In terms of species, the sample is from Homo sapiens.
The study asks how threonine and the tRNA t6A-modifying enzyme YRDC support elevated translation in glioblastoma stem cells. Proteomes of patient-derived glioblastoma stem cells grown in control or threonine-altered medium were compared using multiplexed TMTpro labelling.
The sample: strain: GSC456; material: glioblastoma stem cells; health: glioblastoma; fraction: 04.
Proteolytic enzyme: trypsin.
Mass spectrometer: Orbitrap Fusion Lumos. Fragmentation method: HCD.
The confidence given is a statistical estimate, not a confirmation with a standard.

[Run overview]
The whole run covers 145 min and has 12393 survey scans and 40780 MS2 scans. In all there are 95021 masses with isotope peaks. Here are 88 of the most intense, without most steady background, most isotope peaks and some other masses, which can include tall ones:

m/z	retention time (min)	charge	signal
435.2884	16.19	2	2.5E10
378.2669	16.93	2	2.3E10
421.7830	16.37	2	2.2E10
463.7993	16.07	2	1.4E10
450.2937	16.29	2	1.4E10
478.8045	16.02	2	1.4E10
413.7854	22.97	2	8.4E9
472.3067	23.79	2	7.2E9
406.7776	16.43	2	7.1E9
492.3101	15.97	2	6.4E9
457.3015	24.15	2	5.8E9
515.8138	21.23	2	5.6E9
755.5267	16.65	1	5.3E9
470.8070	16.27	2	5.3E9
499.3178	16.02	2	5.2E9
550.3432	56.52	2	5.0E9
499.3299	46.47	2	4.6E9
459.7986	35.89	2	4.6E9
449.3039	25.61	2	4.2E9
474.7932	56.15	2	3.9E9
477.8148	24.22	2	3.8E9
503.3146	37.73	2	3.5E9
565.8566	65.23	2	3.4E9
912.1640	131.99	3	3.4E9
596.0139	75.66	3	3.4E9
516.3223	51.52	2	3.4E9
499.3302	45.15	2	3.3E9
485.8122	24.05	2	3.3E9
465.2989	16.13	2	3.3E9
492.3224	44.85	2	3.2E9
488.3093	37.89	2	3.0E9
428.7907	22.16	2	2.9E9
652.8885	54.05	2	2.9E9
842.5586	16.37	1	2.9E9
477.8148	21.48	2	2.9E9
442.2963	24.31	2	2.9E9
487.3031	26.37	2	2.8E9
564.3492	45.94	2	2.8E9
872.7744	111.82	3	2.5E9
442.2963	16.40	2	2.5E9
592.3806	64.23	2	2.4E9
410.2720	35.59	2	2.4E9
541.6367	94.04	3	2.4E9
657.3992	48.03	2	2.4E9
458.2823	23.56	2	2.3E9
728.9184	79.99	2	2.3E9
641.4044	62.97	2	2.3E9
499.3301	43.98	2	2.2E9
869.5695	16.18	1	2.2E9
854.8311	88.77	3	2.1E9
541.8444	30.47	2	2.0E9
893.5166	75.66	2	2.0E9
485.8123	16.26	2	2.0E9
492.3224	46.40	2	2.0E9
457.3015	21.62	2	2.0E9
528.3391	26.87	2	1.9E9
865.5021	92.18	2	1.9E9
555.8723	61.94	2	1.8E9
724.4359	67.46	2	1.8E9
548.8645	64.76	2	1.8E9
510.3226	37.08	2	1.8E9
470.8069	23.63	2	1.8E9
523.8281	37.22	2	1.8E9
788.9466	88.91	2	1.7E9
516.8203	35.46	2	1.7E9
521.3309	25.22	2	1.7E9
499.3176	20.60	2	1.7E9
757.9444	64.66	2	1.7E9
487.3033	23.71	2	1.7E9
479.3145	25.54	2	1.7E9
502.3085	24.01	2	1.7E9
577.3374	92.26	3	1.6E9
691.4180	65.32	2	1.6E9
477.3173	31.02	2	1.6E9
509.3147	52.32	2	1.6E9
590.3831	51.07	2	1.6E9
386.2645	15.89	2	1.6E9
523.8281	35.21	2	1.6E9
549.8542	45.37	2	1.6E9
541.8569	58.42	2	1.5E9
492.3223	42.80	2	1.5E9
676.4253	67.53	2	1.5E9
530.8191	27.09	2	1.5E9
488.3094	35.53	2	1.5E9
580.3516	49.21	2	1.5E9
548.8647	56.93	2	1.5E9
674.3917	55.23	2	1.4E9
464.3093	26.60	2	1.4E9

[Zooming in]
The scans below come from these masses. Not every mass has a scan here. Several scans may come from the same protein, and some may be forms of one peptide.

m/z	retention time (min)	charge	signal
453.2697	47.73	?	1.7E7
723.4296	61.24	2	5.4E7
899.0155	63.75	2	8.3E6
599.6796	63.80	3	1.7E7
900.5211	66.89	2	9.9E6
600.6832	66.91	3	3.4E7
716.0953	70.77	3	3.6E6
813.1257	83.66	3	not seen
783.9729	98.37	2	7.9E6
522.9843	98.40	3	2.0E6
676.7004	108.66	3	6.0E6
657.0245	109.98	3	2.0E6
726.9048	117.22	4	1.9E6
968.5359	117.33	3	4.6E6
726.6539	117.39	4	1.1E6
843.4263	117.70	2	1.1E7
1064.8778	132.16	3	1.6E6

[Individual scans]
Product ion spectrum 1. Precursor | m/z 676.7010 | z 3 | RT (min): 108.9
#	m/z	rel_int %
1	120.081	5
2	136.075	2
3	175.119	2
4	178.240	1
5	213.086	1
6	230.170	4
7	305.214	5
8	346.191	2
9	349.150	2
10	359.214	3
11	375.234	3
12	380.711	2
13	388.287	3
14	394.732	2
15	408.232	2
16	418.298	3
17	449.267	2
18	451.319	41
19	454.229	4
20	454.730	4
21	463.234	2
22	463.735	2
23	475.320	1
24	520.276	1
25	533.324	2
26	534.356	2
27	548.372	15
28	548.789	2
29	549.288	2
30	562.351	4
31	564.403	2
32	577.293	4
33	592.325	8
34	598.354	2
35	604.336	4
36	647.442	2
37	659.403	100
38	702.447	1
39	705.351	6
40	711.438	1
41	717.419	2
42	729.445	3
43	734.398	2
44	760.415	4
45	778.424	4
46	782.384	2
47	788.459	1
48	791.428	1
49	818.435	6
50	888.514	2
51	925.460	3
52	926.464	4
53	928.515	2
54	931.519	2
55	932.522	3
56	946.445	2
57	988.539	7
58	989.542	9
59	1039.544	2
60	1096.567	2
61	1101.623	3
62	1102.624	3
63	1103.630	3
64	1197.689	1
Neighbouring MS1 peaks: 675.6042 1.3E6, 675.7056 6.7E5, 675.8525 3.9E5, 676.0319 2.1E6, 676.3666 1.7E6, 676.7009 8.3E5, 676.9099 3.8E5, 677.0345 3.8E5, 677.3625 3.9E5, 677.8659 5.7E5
First choice: [+304.2071]-GSLDTM[+15.9949]LGLLQSDLSR at M+2, firm, 99%
Protein: Transforming growth factor beta-1-induced transcript 1 protein (TGFB1I1, O43294)
Identified fragments:
175.119  y1
305.214  whole tag
375.234  y3
449.267  b2
534.356  a3
562.351  b3
577.293  y5
705.351  y6
760.415  b5-H2O
778.424  b5
818.435  y7
925.460  b6
926.464  b6 isotope
931.519  y8
932.522  y8 isotope
988.539  y9
989.542  y9 isotope
1101.623  y10
1102.624  y10 isotope
1103.630  y10 2nd isotope

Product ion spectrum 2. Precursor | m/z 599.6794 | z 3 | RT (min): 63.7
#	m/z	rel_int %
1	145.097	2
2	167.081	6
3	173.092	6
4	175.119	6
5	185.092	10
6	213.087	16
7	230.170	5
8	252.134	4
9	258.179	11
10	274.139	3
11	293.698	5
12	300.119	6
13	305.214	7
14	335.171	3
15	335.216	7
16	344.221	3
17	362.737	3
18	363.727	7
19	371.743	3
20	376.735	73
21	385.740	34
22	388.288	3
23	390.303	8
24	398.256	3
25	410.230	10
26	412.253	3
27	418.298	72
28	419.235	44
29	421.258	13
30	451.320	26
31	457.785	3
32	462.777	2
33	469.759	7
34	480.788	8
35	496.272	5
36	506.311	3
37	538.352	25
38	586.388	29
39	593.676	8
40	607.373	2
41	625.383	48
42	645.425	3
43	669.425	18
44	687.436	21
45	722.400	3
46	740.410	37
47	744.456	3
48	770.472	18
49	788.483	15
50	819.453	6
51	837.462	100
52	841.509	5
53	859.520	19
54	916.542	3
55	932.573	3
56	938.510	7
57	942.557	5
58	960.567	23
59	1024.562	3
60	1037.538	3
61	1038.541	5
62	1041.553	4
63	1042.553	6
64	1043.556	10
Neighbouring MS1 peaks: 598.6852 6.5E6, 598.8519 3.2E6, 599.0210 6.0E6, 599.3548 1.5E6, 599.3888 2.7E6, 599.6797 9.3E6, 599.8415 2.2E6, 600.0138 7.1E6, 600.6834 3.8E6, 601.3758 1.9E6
First choice: [+304.2071]-LPATTATPDSSK[+304.2071], firm, 99%
Protein: SH3 domain-containing kinase-binding protein 1 (SH3KBP1, Q96B97)
Identified fragments:
145.097  AT-CO internal
173.092  AT internal
185.092  PD-CO internal
213.087  PD internal
274.139  ATT internal
300.119  PDS internal
305.214  whole tag
390.303  a1
410.230  y5-H2O++
418.298  b1
419.235  y5++
451.320  y1
469.759  y6++
496.272  y7-H2O++
538.352  y2
586.388  b3
593.676  p-H2O+++
607.373  y3-H2O
625.383  y3
669.425  b4-H2O
687.436  b4
722.400  y4-H2O
740.410  y4
770.472  b5-H2O
788.483  b5
819.453  y5-H2O
837.462  y5
841.509  b6-H2O
859.520  b6
932.573  a7
938.510  y6
942.557  b7-H2O
960.567  b7

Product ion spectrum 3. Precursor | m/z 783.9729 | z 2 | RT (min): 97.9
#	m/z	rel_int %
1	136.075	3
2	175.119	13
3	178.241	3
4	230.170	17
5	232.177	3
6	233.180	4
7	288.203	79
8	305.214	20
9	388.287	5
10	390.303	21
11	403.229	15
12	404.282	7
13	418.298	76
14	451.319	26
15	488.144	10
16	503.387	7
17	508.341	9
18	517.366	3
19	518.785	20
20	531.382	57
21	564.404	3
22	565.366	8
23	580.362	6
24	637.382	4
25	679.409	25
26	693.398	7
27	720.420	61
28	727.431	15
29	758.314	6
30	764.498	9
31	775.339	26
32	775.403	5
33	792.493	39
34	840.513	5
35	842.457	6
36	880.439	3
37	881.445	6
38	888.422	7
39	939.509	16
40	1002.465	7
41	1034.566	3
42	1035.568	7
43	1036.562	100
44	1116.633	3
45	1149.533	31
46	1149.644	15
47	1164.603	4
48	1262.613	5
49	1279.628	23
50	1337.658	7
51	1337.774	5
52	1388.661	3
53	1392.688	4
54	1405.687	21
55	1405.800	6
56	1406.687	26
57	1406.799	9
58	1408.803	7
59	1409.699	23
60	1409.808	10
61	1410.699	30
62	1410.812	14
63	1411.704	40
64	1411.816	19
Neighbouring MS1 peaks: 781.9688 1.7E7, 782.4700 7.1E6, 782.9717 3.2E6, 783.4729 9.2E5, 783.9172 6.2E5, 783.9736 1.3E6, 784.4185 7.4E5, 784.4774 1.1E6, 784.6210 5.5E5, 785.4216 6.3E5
First choice: [+304.2071]-LLPPDFEK[+304.2071], firm, 99%
Protein: SH3 domain-containing kinase-binding protein 1 (SH3KBP1, Q96B97)
Identified fragments:
305.214  whole tag
390.303  a1
418.298  b1
451.319  y1
503.387  a2
518.785  y6++
531.382  b2
580.362  y2
727.431  y3
840.513  b5
842.457  y4
939.509  y5
1036.562  y6
1116.633  b7
1149.644  y7

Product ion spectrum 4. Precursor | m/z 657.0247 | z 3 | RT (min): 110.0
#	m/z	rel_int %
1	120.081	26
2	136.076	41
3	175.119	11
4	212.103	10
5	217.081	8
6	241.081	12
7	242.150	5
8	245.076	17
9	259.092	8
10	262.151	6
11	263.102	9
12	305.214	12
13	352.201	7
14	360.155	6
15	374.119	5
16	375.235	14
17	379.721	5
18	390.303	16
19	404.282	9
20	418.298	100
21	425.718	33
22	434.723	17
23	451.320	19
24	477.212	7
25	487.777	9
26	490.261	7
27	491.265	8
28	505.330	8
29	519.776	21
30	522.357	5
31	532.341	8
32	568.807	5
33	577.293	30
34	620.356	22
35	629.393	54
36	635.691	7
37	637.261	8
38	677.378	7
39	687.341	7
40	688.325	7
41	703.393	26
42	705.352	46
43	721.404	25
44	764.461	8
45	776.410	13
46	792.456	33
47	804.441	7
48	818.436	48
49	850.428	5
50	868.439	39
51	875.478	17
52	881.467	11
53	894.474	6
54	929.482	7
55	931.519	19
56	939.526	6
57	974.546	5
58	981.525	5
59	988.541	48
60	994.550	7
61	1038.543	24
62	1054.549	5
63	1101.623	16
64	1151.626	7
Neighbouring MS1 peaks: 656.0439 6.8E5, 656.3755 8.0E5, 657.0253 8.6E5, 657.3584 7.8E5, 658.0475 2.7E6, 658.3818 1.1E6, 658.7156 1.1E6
First choice: [+304.2071]-SLDTM[+15.9949]LGLLQSDLSR, firm, 98%
Protein: Transforming growth factor beta-1-induced transcript 1 protein (TGFB1I1, O43294)
Identified fragments:
175.119  y1
262.151  y2
305.214  whole tag
375.235  y3
490.261  y4
505.330  b2
577.293  y5
620.356  b3
635.691  p-CH4SO+++
687.341  y6-H2O
688.325  y6-NH3
703.393  b4-H2O
705.352  y6
721.404  b4
804.441  b5-CH4SO
818.436  y7
850.428  b5-H2O
868.439  b5
931.519  y8
974.546  b7-CH4SO
981.525  b6
988.541  y9
1038.543  b7
1101.623  y10
1151.626  b8

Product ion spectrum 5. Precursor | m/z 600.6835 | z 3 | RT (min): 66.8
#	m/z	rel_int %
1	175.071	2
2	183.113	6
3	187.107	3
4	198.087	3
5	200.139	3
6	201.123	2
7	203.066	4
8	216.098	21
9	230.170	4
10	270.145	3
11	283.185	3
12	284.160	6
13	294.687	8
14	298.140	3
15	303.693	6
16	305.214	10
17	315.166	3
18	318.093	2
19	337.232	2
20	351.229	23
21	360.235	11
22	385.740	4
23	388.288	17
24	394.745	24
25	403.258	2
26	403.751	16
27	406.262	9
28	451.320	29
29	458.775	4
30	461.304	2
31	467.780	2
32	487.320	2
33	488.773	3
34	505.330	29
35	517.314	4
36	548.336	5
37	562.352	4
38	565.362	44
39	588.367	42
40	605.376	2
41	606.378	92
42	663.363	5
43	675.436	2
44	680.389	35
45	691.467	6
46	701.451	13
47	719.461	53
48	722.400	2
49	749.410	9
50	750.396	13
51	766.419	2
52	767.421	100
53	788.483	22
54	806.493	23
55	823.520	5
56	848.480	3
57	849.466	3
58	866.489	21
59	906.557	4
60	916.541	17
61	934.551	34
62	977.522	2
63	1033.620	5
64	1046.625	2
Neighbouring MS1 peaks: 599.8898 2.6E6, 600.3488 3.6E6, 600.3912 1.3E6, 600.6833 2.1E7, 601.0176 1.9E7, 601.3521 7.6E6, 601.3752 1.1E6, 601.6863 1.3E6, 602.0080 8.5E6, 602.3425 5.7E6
First choice: [+304.2071]-TVTISQVSDNK[+304.2071], firm, 99%
Protein: SH3 domain-containing kinase-binding protein 1 (SH3KBP1, Q96B97)
Identified fragments:
175.071  SD-CO internal
183.113  VT-H2O internal
187.107  VS internal
198.087  SQ-H2O internal
201.123  VT internal
203.066  SD internal
216.098  SQ internal
283.185  y2++
305.214  whole tag
315.166  SQV internal
406.262  b1
451.320  y1
487.320  b2-H2O
488.773  y6-H2O++
505.330  b2
548.336  y2-NH3
565.362  y2
588.367  b3-H2O
606.378  b3
663.363  y3-NH3
680.389  y3
691.467  a4
701.451  b4-H2O
719.461  b4
749.410  y4-H2O
750.396  y4-NH3
767.421  y4
788.483  b5-H2O
806.493  b5
848.480  y5-H2O
849.466  y5-NH3
866.489  y5
906.557  a6
916.541  b6-H2O
934.551  b6
977.522  y6-NH3
1033.620  b7

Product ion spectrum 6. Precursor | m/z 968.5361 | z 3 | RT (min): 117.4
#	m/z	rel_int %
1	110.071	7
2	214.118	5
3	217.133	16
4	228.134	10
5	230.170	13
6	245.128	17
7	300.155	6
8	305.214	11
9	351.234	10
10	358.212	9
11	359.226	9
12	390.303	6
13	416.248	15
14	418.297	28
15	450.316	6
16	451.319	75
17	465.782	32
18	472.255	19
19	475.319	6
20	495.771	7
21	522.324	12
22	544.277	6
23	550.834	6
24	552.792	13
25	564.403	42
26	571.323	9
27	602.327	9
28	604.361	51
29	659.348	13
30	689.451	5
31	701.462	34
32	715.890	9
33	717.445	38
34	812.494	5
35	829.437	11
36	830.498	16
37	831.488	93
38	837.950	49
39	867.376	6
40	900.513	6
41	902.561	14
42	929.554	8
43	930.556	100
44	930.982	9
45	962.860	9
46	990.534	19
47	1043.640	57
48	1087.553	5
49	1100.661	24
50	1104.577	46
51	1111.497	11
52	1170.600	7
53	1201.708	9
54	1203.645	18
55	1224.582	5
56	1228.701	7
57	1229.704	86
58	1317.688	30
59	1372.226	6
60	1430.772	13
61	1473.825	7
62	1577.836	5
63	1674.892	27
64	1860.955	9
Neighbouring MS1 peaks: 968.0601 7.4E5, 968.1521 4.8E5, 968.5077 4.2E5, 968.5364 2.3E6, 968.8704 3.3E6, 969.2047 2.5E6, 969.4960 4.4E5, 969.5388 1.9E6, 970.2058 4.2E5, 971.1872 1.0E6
First choice: [+304.2071]-LGEINVIGEPFLNVNC[+57.0215]EHIK[+304.2071], firm, 99%
Protein: DNA replication licensing factor MCM4 (MCM4, P33991)
Identified fragments:
110.071  immonium H
214.118  NV internal
217.133  PF-CO internal
228.134  IN internal
245.128  PF internal
300.155  GEI internal
305.214  whole tag
351.234  y3++
358.212  PFL internal
390.303  a1
418.297  b1
451.319  y1
472.255  PFLN internal
475.319  b2
495.771  y5++
544.277  y6-NH3++
552.792  y6++
564.403  y2
571.323  PFLNV internal
602.327  y7++
604.361  b3
659.348  y8++
689.451  a4
701.462  y3
715.890  y9++
717.445  b4
812.494  y4-H2O
829.437  y11-NH3++
830.498  y4
831.488  b5
837.950  y11++
902.561  a6
930.556  b6
930.982  y13++
962.860  p-NH3+++
990.534  y5
1043.640  b7
1087.553  y6-NH3
1100.661  b8
1104.577  y6
1170.600  b18++
1201.708  a9
1203.645  y7
1229.704  b9
1317.688  y8
1430.772  y9
1473.825  b11
1577.836  y10
1674.892  y11
1860.955  y13

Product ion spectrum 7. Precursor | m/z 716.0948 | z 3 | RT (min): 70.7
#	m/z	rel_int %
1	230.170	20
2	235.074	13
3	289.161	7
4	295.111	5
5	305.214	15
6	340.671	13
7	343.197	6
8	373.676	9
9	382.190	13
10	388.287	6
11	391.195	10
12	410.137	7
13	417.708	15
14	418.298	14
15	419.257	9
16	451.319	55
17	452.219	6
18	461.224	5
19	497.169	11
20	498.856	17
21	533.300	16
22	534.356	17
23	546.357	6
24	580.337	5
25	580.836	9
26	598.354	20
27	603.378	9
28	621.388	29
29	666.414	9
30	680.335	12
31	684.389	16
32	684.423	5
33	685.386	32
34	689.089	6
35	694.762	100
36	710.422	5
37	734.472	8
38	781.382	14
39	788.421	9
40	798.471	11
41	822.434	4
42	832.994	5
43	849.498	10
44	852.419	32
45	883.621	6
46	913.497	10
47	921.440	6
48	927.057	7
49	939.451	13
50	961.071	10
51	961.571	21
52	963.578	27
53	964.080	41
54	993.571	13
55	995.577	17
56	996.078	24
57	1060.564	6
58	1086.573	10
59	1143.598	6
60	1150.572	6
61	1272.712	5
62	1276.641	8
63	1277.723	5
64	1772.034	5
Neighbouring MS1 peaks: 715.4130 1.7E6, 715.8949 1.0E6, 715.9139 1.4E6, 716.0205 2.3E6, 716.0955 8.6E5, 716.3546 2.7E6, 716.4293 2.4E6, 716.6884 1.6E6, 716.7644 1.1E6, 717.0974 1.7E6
First choice: [+304.2071]-LQM[+15.9949]EVNDIK[+304.2071]K[+304.2071], good, 90%
Protein: SH3 domain-containing kinase-binding protein 1 (SH3KBP1, Q96B97)
Identified fragments:
305.214  whole tag
418.298  b1
451.319  y1
498.856  y3++
546.357  b2
694.762  p-CH4SO+++
710.422  p-NH3+++
822.434  b4
883.621  y2
1086.573  b7-CH4SO
1150.572  b7

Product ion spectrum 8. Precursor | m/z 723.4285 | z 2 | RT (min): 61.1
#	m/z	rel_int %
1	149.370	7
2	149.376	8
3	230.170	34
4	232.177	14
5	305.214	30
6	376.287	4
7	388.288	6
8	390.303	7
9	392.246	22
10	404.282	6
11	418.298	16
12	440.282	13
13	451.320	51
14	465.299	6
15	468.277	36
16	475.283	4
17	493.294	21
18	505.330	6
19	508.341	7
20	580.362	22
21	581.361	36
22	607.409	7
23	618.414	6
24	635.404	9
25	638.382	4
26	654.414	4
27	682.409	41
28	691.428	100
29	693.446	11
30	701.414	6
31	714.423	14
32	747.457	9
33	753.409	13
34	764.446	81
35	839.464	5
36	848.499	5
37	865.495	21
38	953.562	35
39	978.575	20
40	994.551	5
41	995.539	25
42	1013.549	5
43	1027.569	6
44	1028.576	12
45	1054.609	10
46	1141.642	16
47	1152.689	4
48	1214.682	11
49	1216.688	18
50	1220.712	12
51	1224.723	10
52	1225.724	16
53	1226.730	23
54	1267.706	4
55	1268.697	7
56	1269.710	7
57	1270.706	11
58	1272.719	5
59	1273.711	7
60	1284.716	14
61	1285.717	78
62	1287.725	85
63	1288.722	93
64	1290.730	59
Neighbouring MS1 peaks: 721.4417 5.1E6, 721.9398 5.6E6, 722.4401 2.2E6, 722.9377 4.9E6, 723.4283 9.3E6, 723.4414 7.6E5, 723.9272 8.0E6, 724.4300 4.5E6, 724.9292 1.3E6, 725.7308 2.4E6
First choice: [+304.2071]-SIIETM[+15.9949]K[+304.2071], good, 90%
Protein: SH3 domain-containing kinase-binding protein 1 (SH3KBP1, Q96B97)
Identified fragments:
305.214  whole tag
392.246  b1
451.320  y1
505.330  b2
618.414  b3
635.404  y3-CH4SO
691.428  p-CH4SO++
714.423  p-H2O++
747.457  b4
764.446  y4-CH4SO
848.499  b5
995.539  b6
1054.609  y6

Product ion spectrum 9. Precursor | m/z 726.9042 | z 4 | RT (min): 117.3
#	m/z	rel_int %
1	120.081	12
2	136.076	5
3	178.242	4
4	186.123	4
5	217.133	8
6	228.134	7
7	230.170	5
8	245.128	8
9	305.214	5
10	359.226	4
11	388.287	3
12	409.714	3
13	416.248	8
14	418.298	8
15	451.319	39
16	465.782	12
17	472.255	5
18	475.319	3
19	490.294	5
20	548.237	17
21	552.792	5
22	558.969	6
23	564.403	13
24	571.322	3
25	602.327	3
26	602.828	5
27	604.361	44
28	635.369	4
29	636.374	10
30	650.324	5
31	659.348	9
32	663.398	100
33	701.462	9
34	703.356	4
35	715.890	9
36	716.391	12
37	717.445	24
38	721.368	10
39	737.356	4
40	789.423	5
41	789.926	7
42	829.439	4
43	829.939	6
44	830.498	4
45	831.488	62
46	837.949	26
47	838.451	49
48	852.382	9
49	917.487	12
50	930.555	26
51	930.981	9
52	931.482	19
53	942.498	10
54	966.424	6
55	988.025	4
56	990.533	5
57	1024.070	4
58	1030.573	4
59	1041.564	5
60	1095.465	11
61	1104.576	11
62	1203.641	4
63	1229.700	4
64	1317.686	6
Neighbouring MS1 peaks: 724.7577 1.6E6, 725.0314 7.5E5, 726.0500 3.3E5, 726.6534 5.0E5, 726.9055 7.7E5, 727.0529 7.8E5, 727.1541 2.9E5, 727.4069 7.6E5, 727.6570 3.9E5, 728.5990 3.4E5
First choice: [+304.2071]-LGEINVIGEPFLNVNC[+57.0215]EHIK[+304.2071] at M+1, firm, 99%
Protein: DNA replication licensing factor MCM4 (MCM4, P33991)
Identified fragments:
120.081  immonium F
217.133  PF-CO internal
228.134  IN internal
245.128  PF internal
305.214  whole tag
418.298  b1
451.319  y1
472.255  PFLN internal
475.319  b2
552.792  y6++
558.969  y11+++
564.403  y2
571.322  PFLNV internal
602.327  y7++
602.828  y7++ isotope
604.361  b3
659.348  y8++
701.462  y3
715.890  y9++
716.391  y9++ isotope
717.445  b4
789.423  y10++
789.926  y10++ isotope
829.439  y19+++
830.498  y4
831.488  b5
837.949  y11++
838.451  y11++ isotope
930.555  b6
930.981  y13++
931.482  y13++ isotope
990.533  y5
1104.576  y6
1203.641  y7
1229.700  b9
1317.686  y8

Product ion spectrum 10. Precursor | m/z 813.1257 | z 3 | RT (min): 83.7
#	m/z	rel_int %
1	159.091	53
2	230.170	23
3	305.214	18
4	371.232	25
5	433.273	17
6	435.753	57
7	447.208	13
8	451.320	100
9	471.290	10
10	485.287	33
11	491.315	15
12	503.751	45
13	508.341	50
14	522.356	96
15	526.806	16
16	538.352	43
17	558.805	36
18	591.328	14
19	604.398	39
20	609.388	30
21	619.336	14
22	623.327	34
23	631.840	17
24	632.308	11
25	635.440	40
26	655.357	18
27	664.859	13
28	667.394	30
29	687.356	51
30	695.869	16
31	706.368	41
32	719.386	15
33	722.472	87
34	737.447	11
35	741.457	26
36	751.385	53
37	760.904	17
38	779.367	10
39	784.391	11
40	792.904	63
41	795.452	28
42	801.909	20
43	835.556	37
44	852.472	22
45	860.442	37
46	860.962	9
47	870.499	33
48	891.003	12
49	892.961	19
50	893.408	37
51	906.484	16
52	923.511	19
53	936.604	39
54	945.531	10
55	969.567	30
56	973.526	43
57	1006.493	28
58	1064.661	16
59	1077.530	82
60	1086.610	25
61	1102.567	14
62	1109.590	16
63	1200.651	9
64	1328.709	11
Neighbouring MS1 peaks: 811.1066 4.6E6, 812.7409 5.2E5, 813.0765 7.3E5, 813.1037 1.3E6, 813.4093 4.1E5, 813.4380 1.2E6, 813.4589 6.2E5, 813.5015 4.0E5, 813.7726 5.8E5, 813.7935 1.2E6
First choice: [+304.2071]-SVLHEVM[+15.9949]EQQTLSIAK[+304.2071], firm, 99%
Protein: DNA replication licensing factor MCM4 (MCM4, P33991)
Identified fragments:
305.214  whole tag
371.232  b4++
435.753  b5++
451.320  y1
485.287  b6++
491.315  b2
522.356  y2
558.805  b7++
604.398  b3
623.327  b8++
635.440  y3
687.356  b9++
722.472  y4
741.457  b4
751.385  b10++
792.904  b11-H2O++
801.909  b11++
835.556  y5
870.499  b5
892.961  b13-H2O++
936.604  y6
969.567  b6
1064.661  y7

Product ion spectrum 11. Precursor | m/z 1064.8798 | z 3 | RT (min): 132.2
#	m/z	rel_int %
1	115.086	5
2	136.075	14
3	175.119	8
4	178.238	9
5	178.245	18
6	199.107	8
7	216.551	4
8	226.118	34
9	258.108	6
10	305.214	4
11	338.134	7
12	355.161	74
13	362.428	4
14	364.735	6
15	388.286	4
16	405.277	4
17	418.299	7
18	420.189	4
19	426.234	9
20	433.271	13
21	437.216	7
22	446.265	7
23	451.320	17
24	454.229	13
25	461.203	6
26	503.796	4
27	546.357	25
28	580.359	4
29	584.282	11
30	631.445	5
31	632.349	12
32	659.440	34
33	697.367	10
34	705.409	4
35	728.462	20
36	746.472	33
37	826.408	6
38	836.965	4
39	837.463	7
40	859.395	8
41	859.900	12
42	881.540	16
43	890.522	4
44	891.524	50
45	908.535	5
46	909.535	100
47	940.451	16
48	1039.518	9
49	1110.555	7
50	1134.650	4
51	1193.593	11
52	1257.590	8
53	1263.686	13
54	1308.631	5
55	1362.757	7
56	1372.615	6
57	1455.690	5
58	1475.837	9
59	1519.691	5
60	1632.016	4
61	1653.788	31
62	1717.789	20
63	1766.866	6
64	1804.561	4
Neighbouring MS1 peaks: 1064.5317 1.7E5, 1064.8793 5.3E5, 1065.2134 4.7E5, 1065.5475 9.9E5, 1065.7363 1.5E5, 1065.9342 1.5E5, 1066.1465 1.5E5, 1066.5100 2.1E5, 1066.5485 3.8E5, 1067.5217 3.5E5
First choice: [+304.2071]-QLISYPQEVIPTFDM[+15.9949]AVNEIFFDR, firm, 99%
Protein: DNA replication licensing factor MCM4 (MCM4, P33991)
Identified fragments:
136.075  immonium Y
175.119  y1
199.107  PT internal
226.118  PQ internal
258.108  QE internal
305.214  whole tag
355.161  PQE internal
405.277  a1
420.189  y3-NH3
433.271  b1
437.216  y3
454.229  PQEV internal
461.203  PTFD internal
546.357  b2
584.282  y4
631.445  a3
659.440  b3
697.367  y5
728.462  b4-H2O
746.472  b4
826.408  y6
859.395  y14++
859.900  y14++ isotope
881.540  a5
891.524  b5-H2O
909.535  b5
940.451  y7
1039.518  y8
1110.555  y9
1134.650  b7
1193.593  y10-CH4SO
1257.590  y10
1263.686  b8
1362.757  b9
1372.615  y11
1455.690  y12-CH4SO
1475.837  b10
1519.691  y12
1653.788  y14-CH4SO
1717.789  y14
1766.866  y15-CH4SO

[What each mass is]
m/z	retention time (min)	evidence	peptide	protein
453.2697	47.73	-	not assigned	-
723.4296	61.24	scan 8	[+304.2071]-SIIETM[+15.9949]K[+304.2071]	SH3KBP1
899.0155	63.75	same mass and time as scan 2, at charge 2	[+304.2071]-LPATTATPDSSK[+304.2071]	SH3KBP1
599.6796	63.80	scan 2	[+304.2071]-LPATTATPDSSK[+304.2071]	SH3KBP1
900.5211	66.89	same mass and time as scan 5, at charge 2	[+304.2071]-TVTISQVSDNK[+304.2071]	SH3KBP1
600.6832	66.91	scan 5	[+304.2071]-TVTISQVSDNK[+304.2071]	SH3KBP1
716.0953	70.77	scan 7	[+304.2071]-LQM[+15.9949]EVNDIK[+304.2071]K[+304.2071]	SH3KBP1
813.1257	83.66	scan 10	[+304.2071]-SVLHEVM[+15.9949]EQQTLSIAK[+304.2071]	MCM4
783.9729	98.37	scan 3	[+304.2071]-LLPPDFEK[+304.2071]	SH3KBP1
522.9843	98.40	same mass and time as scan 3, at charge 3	[+304.2071]-LLPPDFEK[+304.2071]	SH3KBP1
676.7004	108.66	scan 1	[+304.2071]-GSLDTM[+15.9949]LGLLQSDLSR at M+2	TGFB1I1
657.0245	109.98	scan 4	[+304.2071]-SLDTM[+15.9949]LGLLQSDLSR	TGFB1I1
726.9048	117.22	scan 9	[+304.2071]-LGEINVIGEPFLNVNC[+57.0215]EHIK[+304.2071] at M+1	MCM4
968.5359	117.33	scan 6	[+304.2071]-LGEINVIGEPFLNVNC[+57.0215]EHIK[+304.2071]	MCM4
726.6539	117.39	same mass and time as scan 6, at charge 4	[+304.2071]-LGEINVIGEPFLNVNC[+57.0215]EHIK[+304.2071]	MCM4
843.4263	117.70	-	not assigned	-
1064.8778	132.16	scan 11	[+304.2071]-QLISYPQEVIPTFDM[+15.9949]AVNEIFFDR	MCM4

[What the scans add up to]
- Scans 1 and 4: 2 peptides of Transforming growth factor beta-1-induced transcript 1 protein (TGFB1I1, O43294). These scans cover residues 202-217 of its 461 residues.
- Scans 2, 3, 5, 7 and 8: 5 peptides of SH3 domain-containing kinase-binding protein 1 (SH3KBP1, Q96B97). These scans cover residues 248-259, 325-332, 536-546, 621-627 and 651-660 of its 665 residues.
- Scans 6, 9, 10 and 11: 3 peptides of DNA replication licensing factor MCM4 (MCM4, P33991). These scans cover residues 197-216, 225-248 and 585-600 of its 863 residues.